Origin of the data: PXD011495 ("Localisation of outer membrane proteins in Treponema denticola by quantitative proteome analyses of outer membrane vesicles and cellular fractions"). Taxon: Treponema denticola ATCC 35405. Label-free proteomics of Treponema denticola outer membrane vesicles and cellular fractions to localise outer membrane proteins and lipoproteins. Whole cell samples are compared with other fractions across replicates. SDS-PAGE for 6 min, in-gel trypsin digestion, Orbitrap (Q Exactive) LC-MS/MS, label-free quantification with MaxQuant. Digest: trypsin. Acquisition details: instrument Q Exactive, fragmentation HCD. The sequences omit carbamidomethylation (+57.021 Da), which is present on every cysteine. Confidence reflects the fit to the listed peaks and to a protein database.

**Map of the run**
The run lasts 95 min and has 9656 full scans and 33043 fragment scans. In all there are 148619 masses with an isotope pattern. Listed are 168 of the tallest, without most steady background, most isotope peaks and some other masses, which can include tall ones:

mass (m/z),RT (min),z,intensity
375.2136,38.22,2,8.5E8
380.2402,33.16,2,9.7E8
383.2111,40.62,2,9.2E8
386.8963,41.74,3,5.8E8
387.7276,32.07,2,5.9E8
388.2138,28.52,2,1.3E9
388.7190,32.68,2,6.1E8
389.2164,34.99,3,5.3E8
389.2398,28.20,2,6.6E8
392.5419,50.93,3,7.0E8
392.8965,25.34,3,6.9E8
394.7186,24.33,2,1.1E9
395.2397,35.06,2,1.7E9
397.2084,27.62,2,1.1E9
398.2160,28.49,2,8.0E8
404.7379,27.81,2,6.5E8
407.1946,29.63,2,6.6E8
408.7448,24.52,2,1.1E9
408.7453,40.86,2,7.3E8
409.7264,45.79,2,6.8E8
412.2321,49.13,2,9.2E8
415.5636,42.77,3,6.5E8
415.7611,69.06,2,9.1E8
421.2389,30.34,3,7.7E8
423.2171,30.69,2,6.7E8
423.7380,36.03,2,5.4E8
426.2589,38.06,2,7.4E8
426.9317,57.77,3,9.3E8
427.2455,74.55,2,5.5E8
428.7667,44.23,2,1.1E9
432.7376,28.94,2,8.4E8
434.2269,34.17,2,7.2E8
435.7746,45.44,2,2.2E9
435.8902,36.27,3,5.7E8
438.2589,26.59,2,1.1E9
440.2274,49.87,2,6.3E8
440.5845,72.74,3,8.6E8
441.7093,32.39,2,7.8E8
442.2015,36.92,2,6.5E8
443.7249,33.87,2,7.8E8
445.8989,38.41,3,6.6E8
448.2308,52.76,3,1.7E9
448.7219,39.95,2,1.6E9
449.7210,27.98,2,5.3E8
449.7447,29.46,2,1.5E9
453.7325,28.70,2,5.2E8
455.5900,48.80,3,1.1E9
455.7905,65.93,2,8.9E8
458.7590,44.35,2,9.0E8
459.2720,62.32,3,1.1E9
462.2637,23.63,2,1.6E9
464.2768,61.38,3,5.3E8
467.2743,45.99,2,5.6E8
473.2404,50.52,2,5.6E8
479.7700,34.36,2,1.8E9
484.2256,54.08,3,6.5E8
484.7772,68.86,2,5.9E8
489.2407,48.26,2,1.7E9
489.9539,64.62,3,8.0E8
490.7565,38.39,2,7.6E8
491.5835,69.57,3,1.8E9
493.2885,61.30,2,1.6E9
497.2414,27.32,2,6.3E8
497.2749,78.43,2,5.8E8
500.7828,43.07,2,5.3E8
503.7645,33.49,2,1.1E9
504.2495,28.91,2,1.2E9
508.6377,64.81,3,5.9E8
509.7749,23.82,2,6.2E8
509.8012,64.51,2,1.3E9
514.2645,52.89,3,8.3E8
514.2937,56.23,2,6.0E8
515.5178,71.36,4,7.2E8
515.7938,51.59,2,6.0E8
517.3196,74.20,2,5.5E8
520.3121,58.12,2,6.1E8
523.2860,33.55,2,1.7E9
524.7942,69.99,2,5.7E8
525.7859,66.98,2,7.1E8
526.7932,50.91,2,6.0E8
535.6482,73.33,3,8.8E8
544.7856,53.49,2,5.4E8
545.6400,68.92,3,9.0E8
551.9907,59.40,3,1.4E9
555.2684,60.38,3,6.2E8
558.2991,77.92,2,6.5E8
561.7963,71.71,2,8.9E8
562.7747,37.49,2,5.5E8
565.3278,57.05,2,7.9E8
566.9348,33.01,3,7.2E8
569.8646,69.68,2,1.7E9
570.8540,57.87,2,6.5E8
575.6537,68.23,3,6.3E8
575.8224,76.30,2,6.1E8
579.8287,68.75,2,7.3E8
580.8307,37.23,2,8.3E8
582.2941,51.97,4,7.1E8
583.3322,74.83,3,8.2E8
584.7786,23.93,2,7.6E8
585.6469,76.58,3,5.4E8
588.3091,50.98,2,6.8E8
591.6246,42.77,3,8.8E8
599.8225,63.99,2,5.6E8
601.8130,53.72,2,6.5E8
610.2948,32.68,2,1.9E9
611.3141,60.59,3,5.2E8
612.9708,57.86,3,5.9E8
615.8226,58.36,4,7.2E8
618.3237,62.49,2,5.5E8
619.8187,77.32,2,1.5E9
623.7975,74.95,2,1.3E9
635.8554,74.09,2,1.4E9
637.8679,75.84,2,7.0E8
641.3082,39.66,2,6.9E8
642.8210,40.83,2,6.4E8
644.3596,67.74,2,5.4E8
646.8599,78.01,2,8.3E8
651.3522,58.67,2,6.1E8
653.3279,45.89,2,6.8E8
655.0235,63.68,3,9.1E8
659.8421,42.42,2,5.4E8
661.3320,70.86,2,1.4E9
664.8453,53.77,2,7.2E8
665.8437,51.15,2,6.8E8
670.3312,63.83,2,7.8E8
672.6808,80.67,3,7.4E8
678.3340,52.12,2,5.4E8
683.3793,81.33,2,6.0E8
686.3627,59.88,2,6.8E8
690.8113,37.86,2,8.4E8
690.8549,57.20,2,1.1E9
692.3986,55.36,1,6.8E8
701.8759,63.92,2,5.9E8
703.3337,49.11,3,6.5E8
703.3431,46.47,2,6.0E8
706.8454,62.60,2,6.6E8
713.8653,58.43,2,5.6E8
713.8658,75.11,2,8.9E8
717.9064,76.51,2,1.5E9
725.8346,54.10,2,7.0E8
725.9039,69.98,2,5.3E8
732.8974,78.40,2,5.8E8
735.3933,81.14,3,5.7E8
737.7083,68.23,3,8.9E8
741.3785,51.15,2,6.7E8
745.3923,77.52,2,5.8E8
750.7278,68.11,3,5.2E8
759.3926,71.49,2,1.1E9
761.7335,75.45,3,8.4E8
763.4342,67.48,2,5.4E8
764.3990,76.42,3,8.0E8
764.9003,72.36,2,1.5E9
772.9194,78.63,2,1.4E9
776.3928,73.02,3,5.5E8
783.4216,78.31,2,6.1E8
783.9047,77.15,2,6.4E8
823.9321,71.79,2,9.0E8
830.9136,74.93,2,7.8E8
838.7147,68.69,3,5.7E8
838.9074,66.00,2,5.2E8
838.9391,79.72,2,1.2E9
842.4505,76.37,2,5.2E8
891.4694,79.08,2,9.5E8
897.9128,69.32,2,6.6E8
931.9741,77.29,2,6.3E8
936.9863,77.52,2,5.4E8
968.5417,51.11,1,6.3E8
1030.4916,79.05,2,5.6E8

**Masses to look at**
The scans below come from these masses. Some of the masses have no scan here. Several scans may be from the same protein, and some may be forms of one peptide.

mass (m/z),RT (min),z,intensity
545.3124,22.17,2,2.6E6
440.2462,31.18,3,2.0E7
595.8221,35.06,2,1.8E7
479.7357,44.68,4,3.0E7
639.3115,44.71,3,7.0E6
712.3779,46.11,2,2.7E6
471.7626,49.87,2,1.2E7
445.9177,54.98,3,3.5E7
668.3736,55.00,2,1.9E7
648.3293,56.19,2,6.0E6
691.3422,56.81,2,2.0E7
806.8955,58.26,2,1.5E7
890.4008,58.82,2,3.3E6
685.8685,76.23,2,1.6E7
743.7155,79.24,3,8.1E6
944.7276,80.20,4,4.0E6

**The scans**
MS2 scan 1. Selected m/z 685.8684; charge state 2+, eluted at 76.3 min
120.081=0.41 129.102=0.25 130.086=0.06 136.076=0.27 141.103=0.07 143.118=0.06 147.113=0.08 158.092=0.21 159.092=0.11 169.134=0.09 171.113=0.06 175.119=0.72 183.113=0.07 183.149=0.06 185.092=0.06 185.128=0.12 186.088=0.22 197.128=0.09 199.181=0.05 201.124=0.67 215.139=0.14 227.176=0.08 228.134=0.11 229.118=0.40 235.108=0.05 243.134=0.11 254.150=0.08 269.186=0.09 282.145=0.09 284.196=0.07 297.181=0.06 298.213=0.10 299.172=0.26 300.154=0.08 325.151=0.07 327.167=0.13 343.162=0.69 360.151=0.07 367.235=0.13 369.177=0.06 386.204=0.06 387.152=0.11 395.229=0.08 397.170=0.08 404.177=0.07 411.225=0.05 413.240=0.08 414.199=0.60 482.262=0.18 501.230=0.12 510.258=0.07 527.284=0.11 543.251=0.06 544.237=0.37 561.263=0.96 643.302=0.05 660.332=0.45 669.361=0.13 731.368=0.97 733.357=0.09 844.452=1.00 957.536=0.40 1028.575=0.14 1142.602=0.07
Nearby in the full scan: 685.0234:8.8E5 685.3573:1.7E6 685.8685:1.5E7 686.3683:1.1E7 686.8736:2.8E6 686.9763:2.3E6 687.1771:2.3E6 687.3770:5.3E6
Best match: DLNALLAVPSSDR (99%)
Protein: Lipoprotein (TDE_1940, Q73LC5)
Annotated peaks:
- 844.45: y(8)
- 731.37: y(7)
- 561.26: y(5)
- 175.12: y(1)
- 343.16: b(3)
- 201.12: a(2)
- 414.20: b(4)
- 660.33: y(6)
- 957.54: y(9)
- 229.12: b(2)
- 544.24: y(5)-17
- 299.17: int. LNA
- 186.09: int. NA
- 158.09: y(1)-17
- 1028.58: y(10)
- 185.13: int. AL
- 228.13: int. LN
- 387.15: int. PSSD
- 527.28: b(5)
- 298.21: int. ALL
- 169.13: int. VP-28
- 197.13: int. VP
- 397.17: b(4)-17
- 227.18: int. LL
- 360.15: y(3)-17
- 510.26: b(5)-17
- 325.15: b(3)-18
- 284.20: int. LAV
- 185.09: int. PS
- 143.12: int. AV-28
- 171.11: int. AV
- 543.25: y(5)-18
- 386.20: a(4)
- 643.30: y(6)-17
- 199.18: int. LL-28

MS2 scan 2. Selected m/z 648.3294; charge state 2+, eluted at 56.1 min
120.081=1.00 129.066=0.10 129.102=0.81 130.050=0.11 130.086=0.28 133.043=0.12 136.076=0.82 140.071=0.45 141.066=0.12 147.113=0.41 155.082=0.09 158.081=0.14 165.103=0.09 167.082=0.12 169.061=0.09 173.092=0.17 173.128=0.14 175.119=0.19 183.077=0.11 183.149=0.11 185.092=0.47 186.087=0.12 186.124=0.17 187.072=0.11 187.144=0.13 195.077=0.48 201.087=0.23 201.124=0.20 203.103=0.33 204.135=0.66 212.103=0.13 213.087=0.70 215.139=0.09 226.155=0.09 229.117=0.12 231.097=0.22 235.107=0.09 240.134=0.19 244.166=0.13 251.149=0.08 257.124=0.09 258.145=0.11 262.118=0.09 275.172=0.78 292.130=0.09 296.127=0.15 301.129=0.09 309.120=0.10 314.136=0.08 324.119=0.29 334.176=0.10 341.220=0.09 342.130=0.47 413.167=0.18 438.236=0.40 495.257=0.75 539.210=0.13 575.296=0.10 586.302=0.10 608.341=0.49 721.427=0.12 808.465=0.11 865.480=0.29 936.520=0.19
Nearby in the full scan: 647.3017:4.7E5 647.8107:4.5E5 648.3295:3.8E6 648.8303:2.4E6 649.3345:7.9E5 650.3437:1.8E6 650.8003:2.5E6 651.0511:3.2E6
Best match: ETEAGSILGYAGK (99%)
Protein: Peptidase M23 domain-containing protein (TDE_1929, Q73LD6)
Annotated peaks:
- 136.08: immonium Y
- 129.10: y(1)-18
- 275.17: y(3)
- 495.26: y(5)
- 213.09: b(2)-18
- 204.14: y(2)
- 608.34: y(6)
- 342.13: b(3)-18
- 147.11: y(1)
- 438.24: y(4)
- 203.10: a(2)
- 865.48: y(9)
- 130.09: y(1)-17
- 201.09: int. EA
- 231.10: b(2)
- 201.12: int. SI
- 936.52: y(10)
- 413.17: b(4)-18
- 186.12: y(2)-18
- 173.09: int. EA-28
- 173.13: int. SI-28
- 721.43: y(7)
- 183.08: int. EA-18
- 258.15: y(3)-17
- 808.47: y(8)
- 575.30: y(12)-17(2+)
- 129.07: int. AG
- 334.18: int. LGY
- 292.13: int. GYA
- 235.11: int. YA

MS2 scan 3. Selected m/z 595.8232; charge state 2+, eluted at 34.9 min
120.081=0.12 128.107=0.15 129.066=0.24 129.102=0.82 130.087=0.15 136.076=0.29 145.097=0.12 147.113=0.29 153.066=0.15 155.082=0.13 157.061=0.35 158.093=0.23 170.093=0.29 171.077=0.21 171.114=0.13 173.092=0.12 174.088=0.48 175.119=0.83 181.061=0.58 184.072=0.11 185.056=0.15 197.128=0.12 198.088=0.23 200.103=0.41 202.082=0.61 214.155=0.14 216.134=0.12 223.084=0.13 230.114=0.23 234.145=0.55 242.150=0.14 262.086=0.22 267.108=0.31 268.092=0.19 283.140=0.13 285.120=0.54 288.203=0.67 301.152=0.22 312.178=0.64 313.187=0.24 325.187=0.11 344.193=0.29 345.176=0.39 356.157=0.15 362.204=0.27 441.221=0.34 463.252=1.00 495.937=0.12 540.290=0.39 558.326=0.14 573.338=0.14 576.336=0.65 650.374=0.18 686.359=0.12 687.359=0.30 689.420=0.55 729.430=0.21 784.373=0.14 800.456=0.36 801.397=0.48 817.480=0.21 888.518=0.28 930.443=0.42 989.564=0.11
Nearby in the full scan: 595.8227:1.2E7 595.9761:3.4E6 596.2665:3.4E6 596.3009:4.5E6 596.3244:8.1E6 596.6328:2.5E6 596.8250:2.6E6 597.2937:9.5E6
Best match: NSTAQILTQSK (99%)
Protein: Lipoprotein (TDE_1940, Q73LC5)
Annotated peaks:
- 463.25: y(4)
- 129.10: y(1)-18
- 576.34: y(5)
- 202.08: b(2)
- 234.15: y(2)
- 689.42: y(6)
- 285.12: b(3)-18
- 174.09: a(2)
- 345.18: y(3)-17
- 800.46: y(7)-17
- 147.11: y(1)
- 344.19: y(3)-18
- 888.52: y(8)
- 362.20: y(3)
- 313.19: int. AQI
- 301.15: int. TAQ
- 817.48: y(7)
- 356.16: b(4)-18
- 185.06: b(2)-17
- 130.09: y(1)-17
- 558.33: y(5)-18
- 283.14: int. TAQ-18
- 216.13: y(2)-18
- 184.07: b(2)-18
- 989.56: y(9)

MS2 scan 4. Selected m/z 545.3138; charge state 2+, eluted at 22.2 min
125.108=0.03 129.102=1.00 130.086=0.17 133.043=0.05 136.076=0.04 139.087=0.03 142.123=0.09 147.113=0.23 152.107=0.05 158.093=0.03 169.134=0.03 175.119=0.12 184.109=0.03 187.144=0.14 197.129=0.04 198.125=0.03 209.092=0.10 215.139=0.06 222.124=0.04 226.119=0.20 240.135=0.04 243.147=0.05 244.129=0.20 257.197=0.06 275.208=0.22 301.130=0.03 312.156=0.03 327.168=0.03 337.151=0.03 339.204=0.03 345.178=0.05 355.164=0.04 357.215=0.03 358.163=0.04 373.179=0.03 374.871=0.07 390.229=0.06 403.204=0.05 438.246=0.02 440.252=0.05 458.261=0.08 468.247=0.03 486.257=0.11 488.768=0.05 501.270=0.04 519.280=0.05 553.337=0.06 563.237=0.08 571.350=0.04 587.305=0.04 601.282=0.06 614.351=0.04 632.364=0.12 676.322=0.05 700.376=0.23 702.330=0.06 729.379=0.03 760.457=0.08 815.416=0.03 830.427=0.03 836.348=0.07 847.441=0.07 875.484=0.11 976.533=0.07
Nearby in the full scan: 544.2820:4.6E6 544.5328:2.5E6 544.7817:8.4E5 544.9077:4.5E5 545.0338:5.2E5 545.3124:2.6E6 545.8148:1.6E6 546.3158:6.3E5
Best match: LTDKLEDKK (99%)
Protein: Lipoprotein (TDE_1940, Q73LC5)
Annotated peaks:
- 129.10: y(1)-18
- 147.11: y(1)
- 275.21: y(2)
- 130.09: y(1)-17
- 187.14: a(2)
- 632.36: y(5)
- 875.48: y(7)
- 486.26: int. DKLE
- 458.26: b(4)
- 760.46: y(6)
- 976.53: y(8)
- 553.34: b(5)-18
- 215.14: b(2)
- 257.20: y(2)-18
- 519.28: y(4)
- 488.77: y(8)(2+)
- 440.25: b(4)-18
- 345.18: int. TDK
- 571.35: b(5)
- 614.35: y(5)-18
- 358.16: int. LED
- 501.27: y(4)-18
- 197.13: b(2)-18
- 815.42: b(7)
- 357.22: int. DKL
- 327.17: int. TDK-18
- 312.16: b(3)-18
- 438.25: y(7)(2+)

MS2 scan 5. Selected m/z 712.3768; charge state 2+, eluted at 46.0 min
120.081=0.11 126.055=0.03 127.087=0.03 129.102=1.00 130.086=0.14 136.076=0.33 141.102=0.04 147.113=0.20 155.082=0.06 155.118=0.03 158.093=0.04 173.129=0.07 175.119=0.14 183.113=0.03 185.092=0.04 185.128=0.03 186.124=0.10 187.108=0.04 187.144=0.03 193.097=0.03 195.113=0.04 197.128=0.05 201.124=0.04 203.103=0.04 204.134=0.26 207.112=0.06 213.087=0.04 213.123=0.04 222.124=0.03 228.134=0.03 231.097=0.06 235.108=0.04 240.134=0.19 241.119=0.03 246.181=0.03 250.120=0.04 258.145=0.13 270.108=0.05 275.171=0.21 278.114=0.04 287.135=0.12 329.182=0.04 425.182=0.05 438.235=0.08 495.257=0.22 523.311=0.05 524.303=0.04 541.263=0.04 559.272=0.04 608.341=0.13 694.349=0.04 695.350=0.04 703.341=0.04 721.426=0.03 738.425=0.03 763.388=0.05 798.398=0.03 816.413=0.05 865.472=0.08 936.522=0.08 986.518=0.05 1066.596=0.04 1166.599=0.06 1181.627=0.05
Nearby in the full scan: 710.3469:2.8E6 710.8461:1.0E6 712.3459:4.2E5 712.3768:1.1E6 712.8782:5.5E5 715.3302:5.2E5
Compared with scan 2, this peptide measures about 128.09 Da heavier. Shared peaks include scan 2's y(2), y(3), y(4), y(5), y(6), y(7), y(9) and y(10).
Best match: KETEAGSILGYAGK (99%)
Protein: Peptidase M23 domain-containing protein (TDE_1929, Q73LD6)
Annotated peaks:
- 129.10: y(1)-18
- 136.08: immonium Y
- 204.13: y(2)
- 495.26: y(5)
- 275.17: y(3)
- 147.11: y(1)
- 240.13: b(2)-18
- 130.09: y(1)-17
- 608.34: y(6)
- 258.15: b(2)
- 186.12: y(2)-18
- 865.47: y(9)
- 936.52: y(10)
- 438.24: y(4)
- 173.13: int. SI-28
- 1166.60: y(12)
- 207.11: int. YA-28
- 231.10: int. ET
- 816.41: b(8)
- 986.52: b(10)
- 235.11: int. YA
- 213.09: int. ET-18
- 201.12: int. SI
- 203.10: int. ET-28
- 329.18: int. AGSI
- 559.27: b(5)
- 187.11: y(2)-17
- 541.26: b(5)-18
- 798.40: b(8)-18
- 241.12: b(2)-17
- 721.43: y(7)
- 183.11: int. SI-18

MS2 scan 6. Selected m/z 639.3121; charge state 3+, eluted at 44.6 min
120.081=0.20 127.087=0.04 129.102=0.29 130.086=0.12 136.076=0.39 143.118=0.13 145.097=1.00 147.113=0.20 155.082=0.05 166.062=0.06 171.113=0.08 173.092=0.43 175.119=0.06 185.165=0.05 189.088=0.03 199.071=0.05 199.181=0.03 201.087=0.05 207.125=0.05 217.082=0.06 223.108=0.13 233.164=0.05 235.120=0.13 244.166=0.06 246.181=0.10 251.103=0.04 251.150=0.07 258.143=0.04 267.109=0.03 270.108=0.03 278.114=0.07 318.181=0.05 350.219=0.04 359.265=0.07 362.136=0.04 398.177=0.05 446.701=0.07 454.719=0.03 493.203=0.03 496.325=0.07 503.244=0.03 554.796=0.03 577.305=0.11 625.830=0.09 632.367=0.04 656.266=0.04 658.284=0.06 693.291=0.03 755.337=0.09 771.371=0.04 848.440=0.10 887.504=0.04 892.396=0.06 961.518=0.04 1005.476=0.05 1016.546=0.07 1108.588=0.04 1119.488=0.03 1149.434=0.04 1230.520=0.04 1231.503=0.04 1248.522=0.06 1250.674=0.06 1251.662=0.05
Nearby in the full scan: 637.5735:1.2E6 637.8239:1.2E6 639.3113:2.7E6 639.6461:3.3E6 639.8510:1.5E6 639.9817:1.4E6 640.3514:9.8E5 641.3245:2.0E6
Best match: TAESYNPHEEYVHLVK (99%)
Protein: Lipoprotein (TDE_1940, Q73LC5)
Annotated peaks:
- 145.10: a(2)
- 173.09: b(2)
- 136.08: immonium Y
- 129.10: y(1)-18
- 147.11: y(1)
- 223.11: int. SY-28
- 235.12: int. PH
- 130.09: y(1)-17
- 577.31: y(9)(2+)
- 246.18: y(2)
- 625.83: y(10)(2+)
- 755.34: int. PHEEYV
- 1016.55: y(8)
- 251.15: int. HL
- 278.11: int. YN
- 359.27: y(3)
- 496.33: y(4)
- 217.08: int. ES
- 155.08: b(2)-18
- 207.13: int. PH-28
- 199.07: int. ES-18
- 201.09: int. AE
- 251.10: int. SY
- 656.27: int. PHEEY
- 350.22: int. VHL
- 887.50: y(7)
- 493.20: int. PHEE
- 189.09: int. ES-28
- 267.11: int. HE
Likely also present: AVFLTDKVEEK, 2+, precursor 639.85. Ions: b(2) 171.11, b(3) 318.18, y(5) 632.37, y(7) 848.44, y(8) 961.52, y(9) 1108.59

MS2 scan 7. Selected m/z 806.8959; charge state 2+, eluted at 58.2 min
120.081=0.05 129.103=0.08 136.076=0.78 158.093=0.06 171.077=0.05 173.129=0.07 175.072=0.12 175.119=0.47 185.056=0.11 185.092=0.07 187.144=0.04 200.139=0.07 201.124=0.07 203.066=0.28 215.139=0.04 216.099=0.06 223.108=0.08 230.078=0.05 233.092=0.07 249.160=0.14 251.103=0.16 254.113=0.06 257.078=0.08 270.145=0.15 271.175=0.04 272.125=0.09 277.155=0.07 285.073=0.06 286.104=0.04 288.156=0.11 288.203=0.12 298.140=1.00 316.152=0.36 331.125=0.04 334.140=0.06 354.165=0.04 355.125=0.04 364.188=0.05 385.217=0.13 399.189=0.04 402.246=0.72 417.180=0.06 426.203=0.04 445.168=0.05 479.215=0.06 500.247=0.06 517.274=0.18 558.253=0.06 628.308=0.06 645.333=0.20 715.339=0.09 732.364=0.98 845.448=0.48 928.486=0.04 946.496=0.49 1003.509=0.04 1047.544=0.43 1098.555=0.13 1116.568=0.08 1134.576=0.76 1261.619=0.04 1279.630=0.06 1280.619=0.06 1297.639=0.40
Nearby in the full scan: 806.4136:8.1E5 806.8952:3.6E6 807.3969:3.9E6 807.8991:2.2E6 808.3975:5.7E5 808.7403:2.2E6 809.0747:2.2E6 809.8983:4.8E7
Best match: DSIYSTTLSQDNIR (99%)
Protein: Lipoprotein (TDE_1940, Q73LC5)
Annotated peaks:
- 298.14: b(3)-18
- 732.36: y(6)
- 136.08: immonium Y
- 1134.58: y(10)
- 402.25: y(3)
- 946.50: y(8)
- 845.45: y(7)
- 175.12: y(1)
- 1047.54: y(9)
- 1297.64: y(11)
- 316.15: b(3)
- 203.07: b(2)
- 645.33: y(5)
- 517.27: y(4)
- 251.10: int. YS
- 249.16: int. IY-28
- 385.22: y(3)-17
- 175.07: a(2)
- 288.20: y(2)
- 288.16: a(3)
- 185.06: b(2)-18
- 715.34: y(6)-17
- 1116.57: y(10)-18
- 223.11: int. YS-28
- 201.12: int. SI
- 173.13: int. SI-28
- 233.09: int. YS-18
- 277.16: int. IY
- 216.10: int. SQ
- 479.22: b(4)
- 1280.62: y(11)-17
- 158.09: y(1)-17
- 1279.63: y(11)-18
- 500.25: y(4)-17
- 628.31: y(5)-17
- 445.17: int. SQDN
- 364.19: int. SIY
- 230.08: int. DN
- 271.18: y(2)-17
- 928.49: y(8)-18
- 331.13: int. SQD
- 187.14: int. TL-28
- 215.14: int. TL

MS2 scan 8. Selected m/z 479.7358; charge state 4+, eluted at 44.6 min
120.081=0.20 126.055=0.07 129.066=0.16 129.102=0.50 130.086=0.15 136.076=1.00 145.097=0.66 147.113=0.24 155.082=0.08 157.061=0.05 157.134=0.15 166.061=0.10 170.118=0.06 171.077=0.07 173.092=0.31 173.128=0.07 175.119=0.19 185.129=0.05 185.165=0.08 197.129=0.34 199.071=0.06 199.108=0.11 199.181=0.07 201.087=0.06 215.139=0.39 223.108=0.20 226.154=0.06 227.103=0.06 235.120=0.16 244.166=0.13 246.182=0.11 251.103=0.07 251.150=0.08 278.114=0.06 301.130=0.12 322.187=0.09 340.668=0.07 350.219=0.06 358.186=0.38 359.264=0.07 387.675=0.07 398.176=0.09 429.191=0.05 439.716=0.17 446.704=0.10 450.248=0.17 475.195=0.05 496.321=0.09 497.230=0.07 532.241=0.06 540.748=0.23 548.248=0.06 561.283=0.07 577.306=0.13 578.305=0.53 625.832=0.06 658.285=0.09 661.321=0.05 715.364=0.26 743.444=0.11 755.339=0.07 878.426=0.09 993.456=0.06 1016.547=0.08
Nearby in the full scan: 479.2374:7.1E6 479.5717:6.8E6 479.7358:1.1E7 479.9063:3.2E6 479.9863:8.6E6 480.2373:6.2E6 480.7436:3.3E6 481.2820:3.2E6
The same neutral mass as scan 6, at another charge and at about the same time. The peaks in common include scan 6's b(2), y(1), y(2), y(3), y(4), y(8), y(9)(2+) and y(10)(2+).
Best match: TAESYNPHEEYVHLVK (99%)
Protein: Lipoprotein (TDE_1940, Q73LC5)
Annotated peaks:
- 136.08: immonium Y
- 145.10: a(2)
- 129.10: y(1)-18
- 173.09: b(2)
- 147.11: y(1)
- 130.09: y(1)-17
- 577.31: y(9)(2+)
- 246.18: y(2)
- 496.32: y(4)
- 155.08: b(2)-18
- 1016.55: y(8)
- 755.34: int. PHEEYV
- 359.26: y(3)
- 625.83: y(10)(2+)
- 350.22: int. VHL

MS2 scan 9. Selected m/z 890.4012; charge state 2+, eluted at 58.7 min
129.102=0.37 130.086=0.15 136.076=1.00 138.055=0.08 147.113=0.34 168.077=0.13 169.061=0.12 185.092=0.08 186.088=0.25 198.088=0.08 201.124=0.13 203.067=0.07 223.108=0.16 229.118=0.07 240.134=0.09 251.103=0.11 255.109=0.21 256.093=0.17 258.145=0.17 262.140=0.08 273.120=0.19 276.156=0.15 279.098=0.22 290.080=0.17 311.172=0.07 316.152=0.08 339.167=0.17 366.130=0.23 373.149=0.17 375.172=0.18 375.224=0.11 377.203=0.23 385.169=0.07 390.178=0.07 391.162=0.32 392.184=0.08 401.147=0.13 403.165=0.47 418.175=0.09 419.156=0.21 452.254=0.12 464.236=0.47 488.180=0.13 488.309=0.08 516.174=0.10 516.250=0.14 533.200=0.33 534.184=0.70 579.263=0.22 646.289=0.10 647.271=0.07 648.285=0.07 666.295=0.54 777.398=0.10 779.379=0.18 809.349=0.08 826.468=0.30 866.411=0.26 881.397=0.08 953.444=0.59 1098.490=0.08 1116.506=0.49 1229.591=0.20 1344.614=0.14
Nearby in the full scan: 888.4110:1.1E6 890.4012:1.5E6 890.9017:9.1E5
Best match: QGSYDLYSSISDSTEK (99%)
Protein: Peptidase M23 domain-containing protein (TDE_1929, Q73LD6)
Annotated peaks:
- 136.08: immonium Y
- 534.18: b(5)-17
- 953.44: y(9)
- 666.30: y(6)
- 1116.51: y(10)
- 464.24: y(4)
- 129.10: y(1)-18
- 147.11: y(1)
- 533.20: b(5)-18
- 866.41: y(8)
- 186.09: b(2)
- 366.13: int. SYD
- 377.20: y(3)
- 579.26: y(5)
- 279.10: int. YD
- 255.11: b(3)-18
- 419.16: b(4)-17
- 1229.59: y(11)
- 273.12: b(3)
- 779.38: y(7)
- 256.09: b(3)-17
- 258.15: y(2)-18
- 223.11: int. SY-28
- 130.09: y(1)-17
- 276.16: y(2)
- 1344.61: y(12)
- 201.12: int. SI
- 168.08: b(2)-18
- 169.06: b(2)-17
- 251.10: int. SY
- 646.29: b(6)-18
- 418.18: b(4)-18
- 881.40: precursor-18(2+)
- 392.18: int. YDL
- 1098.49: y(10)-18
- 316.15: int. ISD
- 809.35: b(7)-18
- 647.27: b(6)-17
- 203.07: int. SD
- 229.12: int. DL
- 648.29: y(6)-18

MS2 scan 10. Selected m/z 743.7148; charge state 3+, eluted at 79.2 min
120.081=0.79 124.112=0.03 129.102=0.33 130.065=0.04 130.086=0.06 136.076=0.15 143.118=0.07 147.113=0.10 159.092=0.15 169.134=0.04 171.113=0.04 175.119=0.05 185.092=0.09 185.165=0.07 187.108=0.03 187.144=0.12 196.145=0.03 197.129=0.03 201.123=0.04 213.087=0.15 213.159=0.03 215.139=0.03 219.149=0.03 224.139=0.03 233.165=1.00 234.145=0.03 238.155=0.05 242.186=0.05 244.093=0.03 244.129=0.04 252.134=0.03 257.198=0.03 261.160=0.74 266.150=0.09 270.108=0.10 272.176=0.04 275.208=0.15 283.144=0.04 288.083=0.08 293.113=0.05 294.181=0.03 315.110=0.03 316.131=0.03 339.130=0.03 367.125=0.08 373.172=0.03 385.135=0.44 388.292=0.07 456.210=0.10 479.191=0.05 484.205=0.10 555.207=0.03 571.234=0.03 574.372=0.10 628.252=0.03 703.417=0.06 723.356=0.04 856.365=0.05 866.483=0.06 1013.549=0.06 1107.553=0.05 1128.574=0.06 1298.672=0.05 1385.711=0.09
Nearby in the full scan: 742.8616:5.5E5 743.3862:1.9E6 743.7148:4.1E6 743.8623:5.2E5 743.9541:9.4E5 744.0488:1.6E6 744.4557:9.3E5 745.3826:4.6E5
Best match: LFVPDGDVSGLDFYEWLKK as its M+1 isotope (99%)
Protein: Lipoprotein (TDE_1940, Q73LC5)
Annotated peaks:
- 233.17: a(2)
- 120.08: immonium F
- 261.16: b(2)
- 385.14: int. PDGD
- 129.10: y(1)-18
- 213.09: int. PD
- 159.09: immonium W
- 275.21: y(2)
- 136.08: immonium Y
- 147.11: y(1)
- 574.37: y(4)
- 270.11: int. PDG
- 484.21: int. PDGDV
- 185.09: int. PD-28
- 1385.71: y(11)
- 288.08: int. DGD
- 143.12: int. GL-28
- 388.29: y(3)
- 130.09: y(1)-17
- 1013.55: y(7)
- 1128.57: y(8)
- 703.42: y(5)
- 866.48: y(6)
- 242.19: int. LK
- 1298.67: y(10)
- 293.11: int. YE
- 479.19: int. YEW
- 171.11: int. GL
- 244.13: int. VSG
- 169.13: int. VP-28
- 373.17: int. SGLD
- 316.13: int. EW
- 555.21: int. DFYE
- 257.20: y(2)-18
- 197.13: int. VP
- 187.11: int. VS
- 571.23: int. PDGDVS

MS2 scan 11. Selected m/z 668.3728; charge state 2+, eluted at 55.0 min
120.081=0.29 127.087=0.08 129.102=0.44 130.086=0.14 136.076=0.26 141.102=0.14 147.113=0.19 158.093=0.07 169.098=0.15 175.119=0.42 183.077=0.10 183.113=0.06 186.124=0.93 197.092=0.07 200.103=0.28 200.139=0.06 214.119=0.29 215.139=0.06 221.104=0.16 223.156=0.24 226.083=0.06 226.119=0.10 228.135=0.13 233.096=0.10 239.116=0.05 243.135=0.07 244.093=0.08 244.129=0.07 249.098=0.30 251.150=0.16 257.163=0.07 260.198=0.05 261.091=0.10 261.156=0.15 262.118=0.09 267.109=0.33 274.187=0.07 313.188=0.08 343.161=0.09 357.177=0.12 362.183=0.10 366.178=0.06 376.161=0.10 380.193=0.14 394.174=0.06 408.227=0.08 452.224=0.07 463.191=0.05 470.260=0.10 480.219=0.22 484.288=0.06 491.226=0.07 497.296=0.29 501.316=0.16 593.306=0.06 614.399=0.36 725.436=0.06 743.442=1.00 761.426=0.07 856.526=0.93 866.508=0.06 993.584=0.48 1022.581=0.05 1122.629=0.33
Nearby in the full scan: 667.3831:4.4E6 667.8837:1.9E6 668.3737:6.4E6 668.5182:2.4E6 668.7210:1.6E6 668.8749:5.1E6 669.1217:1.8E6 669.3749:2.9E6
Best match: NVEHIEINIVR (99%)
Protein: Lipoprotein (TDE_1940, Q73LC5)
Annotated peaks:
- 743.44: y(6)
- 856.53: y(7)
- 186.12: a(2)
- 993.58: y(8)
- 175.12: y(1)
- 614.40: y(5)
- 267.11: int. EH
- 1122.63: y(9)
- 249.10: int. EH-18
- 497.30: y(8)(2+)
- 214.12: b(2)
- 223.16: int. HI-28
- 480.22: b(4)
- 501.32: y(4)
- 251.15: int. HI
- 380.19: int. EHI
- 228.14: int. IN
- 357.18: int. EIN
- 470.26: int. IEIN
- 362.18: int. EHI-18
- 343.16: b(3)
- 257.16: y(2)-17
- 243.14: int. IE
- 274.19: y(2)
- 158.09: y(1)-17
- 197.09: b(2)-17
- 452.22: a(4)
- 593.31: b(5)
- 725.44: y(6)-18
- 215.14: int. IE-28
- 366.18: int. VEH
- 484.29: y(4)-17
- 200.14: int. IN-28
- 463.19: b(4)-17
- 239.12: int. EH-28

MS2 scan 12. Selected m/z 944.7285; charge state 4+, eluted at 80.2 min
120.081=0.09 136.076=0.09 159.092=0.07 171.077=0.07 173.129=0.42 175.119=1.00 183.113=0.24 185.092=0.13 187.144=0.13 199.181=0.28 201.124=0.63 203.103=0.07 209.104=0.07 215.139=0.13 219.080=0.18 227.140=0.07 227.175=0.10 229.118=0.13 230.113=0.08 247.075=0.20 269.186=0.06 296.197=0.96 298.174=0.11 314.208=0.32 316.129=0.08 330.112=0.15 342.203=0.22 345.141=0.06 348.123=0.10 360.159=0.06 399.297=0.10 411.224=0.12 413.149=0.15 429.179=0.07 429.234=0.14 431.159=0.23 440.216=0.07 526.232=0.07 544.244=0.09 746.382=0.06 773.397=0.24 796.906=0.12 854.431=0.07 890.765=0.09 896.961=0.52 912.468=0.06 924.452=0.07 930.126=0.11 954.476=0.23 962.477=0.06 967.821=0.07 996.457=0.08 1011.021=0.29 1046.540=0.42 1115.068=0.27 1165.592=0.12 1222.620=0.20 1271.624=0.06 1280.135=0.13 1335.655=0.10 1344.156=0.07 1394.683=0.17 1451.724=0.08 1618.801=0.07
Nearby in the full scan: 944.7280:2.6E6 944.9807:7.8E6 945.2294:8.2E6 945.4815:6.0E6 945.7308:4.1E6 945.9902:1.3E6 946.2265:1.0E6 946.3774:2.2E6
Best match: ISLIDMTTLTQDNTHALDSITGTAFWRPAMLADR (99%)
Protein: Lipoprotein (TDE_1940, Q73LC5)
Annotated peaks:
- 175.12: y(1)
- 296.20: b(3)-18
- 201.12: b(2)
- 896.96: y(16)(2+)
- 1046.54: y(19)(2+)
- 173.13: a(2)
- 314.21: b(3)
- 1011.02: y(18)(2+)
- 199.18: int. LI-28
- 1115.07: y(20)(2+)
- 183.11: b(2)-18
- 773.40: y(7)
- 954.48: y(17)(2+)
- 342.20: int. LID
- 247.08: int. DM
- 1222.62: y(22)(2+)
- 219.08: int. DM-28
- 1394.68: y(25)(2+)
- 330.11: int. DMT-18
- 429.23: int. SLID
- 187.14: int. TL-28
- 229.12: int. ID
- 185.09: int. TT-18
- 1280.14: y(23)(2+)
- 215.14: int. TL
- 796.91: y(14)(2+)
- 1165.59: y(21)(2+)
- 930.13: y(25)(3+)
- 348.12: int. DMT
- 1335.66: y(24)-17(2+)
- 227.18: int. LI
- 120.08: immonium F
- 230.11: int. TQ
- 209.10: int. HA
- 967.82: y(26)(3+)
- 1344.16: y(24)(2+)
- 159.09: immonium W
- 203.10: int. TT
- 345.14: int. TQD
- 746.38: y(13)(2+)
- 360.16: int. IDM
- 912.47: y(8)-17
- 1271.62: y(23)-17(2+)

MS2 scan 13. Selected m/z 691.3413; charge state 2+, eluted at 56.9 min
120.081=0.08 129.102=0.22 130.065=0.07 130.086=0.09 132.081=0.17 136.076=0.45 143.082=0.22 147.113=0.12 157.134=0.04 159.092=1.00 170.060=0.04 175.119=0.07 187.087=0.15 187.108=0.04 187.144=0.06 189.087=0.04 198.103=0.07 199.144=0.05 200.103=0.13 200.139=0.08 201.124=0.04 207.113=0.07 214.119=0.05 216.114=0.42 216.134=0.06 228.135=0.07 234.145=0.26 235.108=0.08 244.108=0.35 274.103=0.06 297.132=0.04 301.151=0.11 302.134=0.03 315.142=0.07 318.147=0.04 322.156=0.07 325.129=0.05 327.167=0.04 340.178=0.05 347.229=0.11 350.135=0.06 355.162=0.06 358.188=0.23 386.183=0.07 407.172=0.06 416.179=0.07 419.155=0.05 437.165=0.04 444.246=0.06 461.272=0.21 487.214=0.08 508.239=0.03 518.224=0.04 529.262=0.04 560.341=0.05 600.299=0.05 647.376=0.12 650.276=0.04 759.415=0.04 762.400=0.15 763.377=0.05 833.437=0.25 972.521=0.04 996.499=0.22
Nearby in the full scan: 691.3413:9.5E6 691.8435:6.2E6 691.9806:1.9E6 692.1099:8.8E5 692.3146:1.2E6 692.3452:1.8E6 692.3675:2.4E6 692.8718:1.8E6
Best match: AAGWYADSVNISK (99%)
Protein: Lipoprotein (TDE_1940, Q73LC5)
Annotated peaks:
- 159.09: immonium W
- 136.08: immonium Y
- 216.11: int. GW-28
- 244.11: int. GW
- 234.15: y(2)
- 833.44: y(8)
- 358.19: a(4)
- 996.50: y(9)
- 143.08: b(2)
- 129.10: y(1)-18
- 461.27: y(4)
- 762.40: y(7)
- 200.10: b(3)
- 147.11: y(1)
- 647.38: y(6)
- 301.15: int. SVN
- 347.23: y(3)
- 130.09: y(1)-17
- 235.11: int. YA
- 200.14: int. NI-28
- 416.18: int. DSVN
- 207.11: int. YA-28
- 386.18: b(4)
- 228.14: int. NI
- 274.10: int. ADS
- 350.14: int. YAD
- 216.13: y(2)-18
- 407.17: int. GWY
- 444.25: y(4)-17
- 214.12: int. VN
- 560.34: y(5)
- 437.17: int. YADS
- 187.11: int. SV
- 201.12: int. IS
- 302.13: int. DSV

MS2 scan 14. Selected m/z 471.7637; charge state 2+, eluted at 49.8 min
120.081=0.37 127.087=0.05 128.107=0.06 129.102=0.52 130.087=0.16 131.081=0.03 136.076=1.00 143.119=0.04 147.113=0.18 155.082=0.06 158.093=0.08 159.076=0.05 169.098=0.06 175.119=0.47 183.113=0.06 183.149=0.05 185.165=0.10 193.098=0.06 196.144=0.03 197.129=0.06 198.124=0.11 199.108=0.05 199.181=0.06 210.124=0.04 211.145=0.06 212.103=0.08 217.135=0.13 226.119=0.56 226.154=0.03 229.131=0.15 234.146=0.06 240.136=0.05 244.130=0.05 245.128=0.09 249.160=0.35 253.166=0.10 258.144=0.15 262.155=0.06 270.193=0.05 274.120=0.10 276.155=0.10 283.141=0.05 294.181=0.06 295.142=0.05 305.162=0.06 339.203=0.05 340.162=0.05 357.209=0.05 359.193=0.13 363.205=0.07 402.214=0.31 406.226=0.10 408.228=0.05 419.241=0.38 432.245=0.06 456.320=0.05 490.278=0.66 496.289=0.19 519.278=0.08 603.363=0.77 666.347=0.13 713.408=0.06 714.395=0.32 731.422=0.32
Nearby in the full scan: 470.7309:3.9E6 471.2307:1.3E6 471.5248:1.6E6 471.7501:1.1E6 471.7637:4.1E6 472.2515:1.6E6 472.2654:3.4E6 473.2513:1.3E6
Best match: GGPQLAPFR (99%)
Protein: Peptidase M23 domain-containing protein (TDE_1929, Q73LD6)
Annotated peaks:
- 603.36: y(5)
- 490.28: y(4)
- 175.12: y(1)
- 419.24: y(3)
- 120.08: immonium F
- 714.40: y(6)-17
- 731.42: y(6)
- 402.21: y(3)-17
- 406.23: y(7)-17(2+)
- 212.10: b(3)
- 158.09: y(1)-17
- 305.16: y(2)-17
- 339.20: int. PQL
- 340.16: b(4)
- 283.14: int. GPQ

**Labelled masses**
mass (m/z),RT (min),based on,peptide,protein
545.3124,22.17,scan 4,LTDKLEDKK,Lipoprotein (Q73LC5)
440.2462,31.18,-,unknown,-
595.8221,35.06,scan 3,NSTAQILTQSK,Lipoprotein (Q73LC5)
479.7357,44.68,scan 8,TAESYNPHEEYVHLVK,Lipoprotein (Q73LC5)
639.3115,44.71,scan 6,TAESYNPHEEYVHLVK,Lipoprotein (Q73LC5)
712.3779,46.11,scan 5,KETEAGSILGYAGK,Peptidase M23 domain-containing protein (Q73LD6)
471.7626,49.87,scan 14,GGPQLAPFR,Peptidase M23 domain-containing protein (Q73LD6)
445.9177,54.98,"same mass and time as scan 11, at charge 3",NVEHIEINIVR,Lipoprotein (Q73LC5)
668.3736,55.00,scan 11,NVEHIEINIVR,Lipoprotein (Q73LC5)
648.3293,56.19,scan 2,ETEAGSILGYAGK,Peptidase M23 domain-containing protein (Q73LD6)
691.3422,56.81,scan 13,AAGWYADSVNISK,Lipoprotein (Q73LC5)
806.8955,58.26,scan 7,DSIYSTTLSQDNIR,Lipoprotein (Q73LC5)
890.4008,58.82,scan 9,QGSYDLYSSISDSTEK,Peptidase M23 domain-containing protein (Q73LD6)
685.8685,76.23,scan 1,DLNALLAVPSSDR,Lipoprotein (Q73LC5)
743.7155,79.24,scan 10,LFVPDGDVSGLDFYEWLKK as its M+1 isotope,Lipoprotein (Q73LC5)
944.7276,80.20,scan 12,ISLIDMTTLTQDNTHALDSITGTAFWRPAMLADR,Lipoprotein (Q73LC5)

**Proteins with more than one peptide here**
- Scans 1, 3, 4, 6, 7, 8, 10, 11, 12 and 13: 9 peptides of Lipoprotein (TDE_1940, Q73LC5). These scans cover residues 25-49, 65-77, 106-121, 124-132, 203-247, 250-262 and 331-349 of its 354 residues.
- Scans 2, 5, 9 and 14: 4 peptides of Peptidase M23 domain-containing protein (TDE_1929, Q73LD6). These scans cover residues 107-120 and 182-206 of its 285 residues.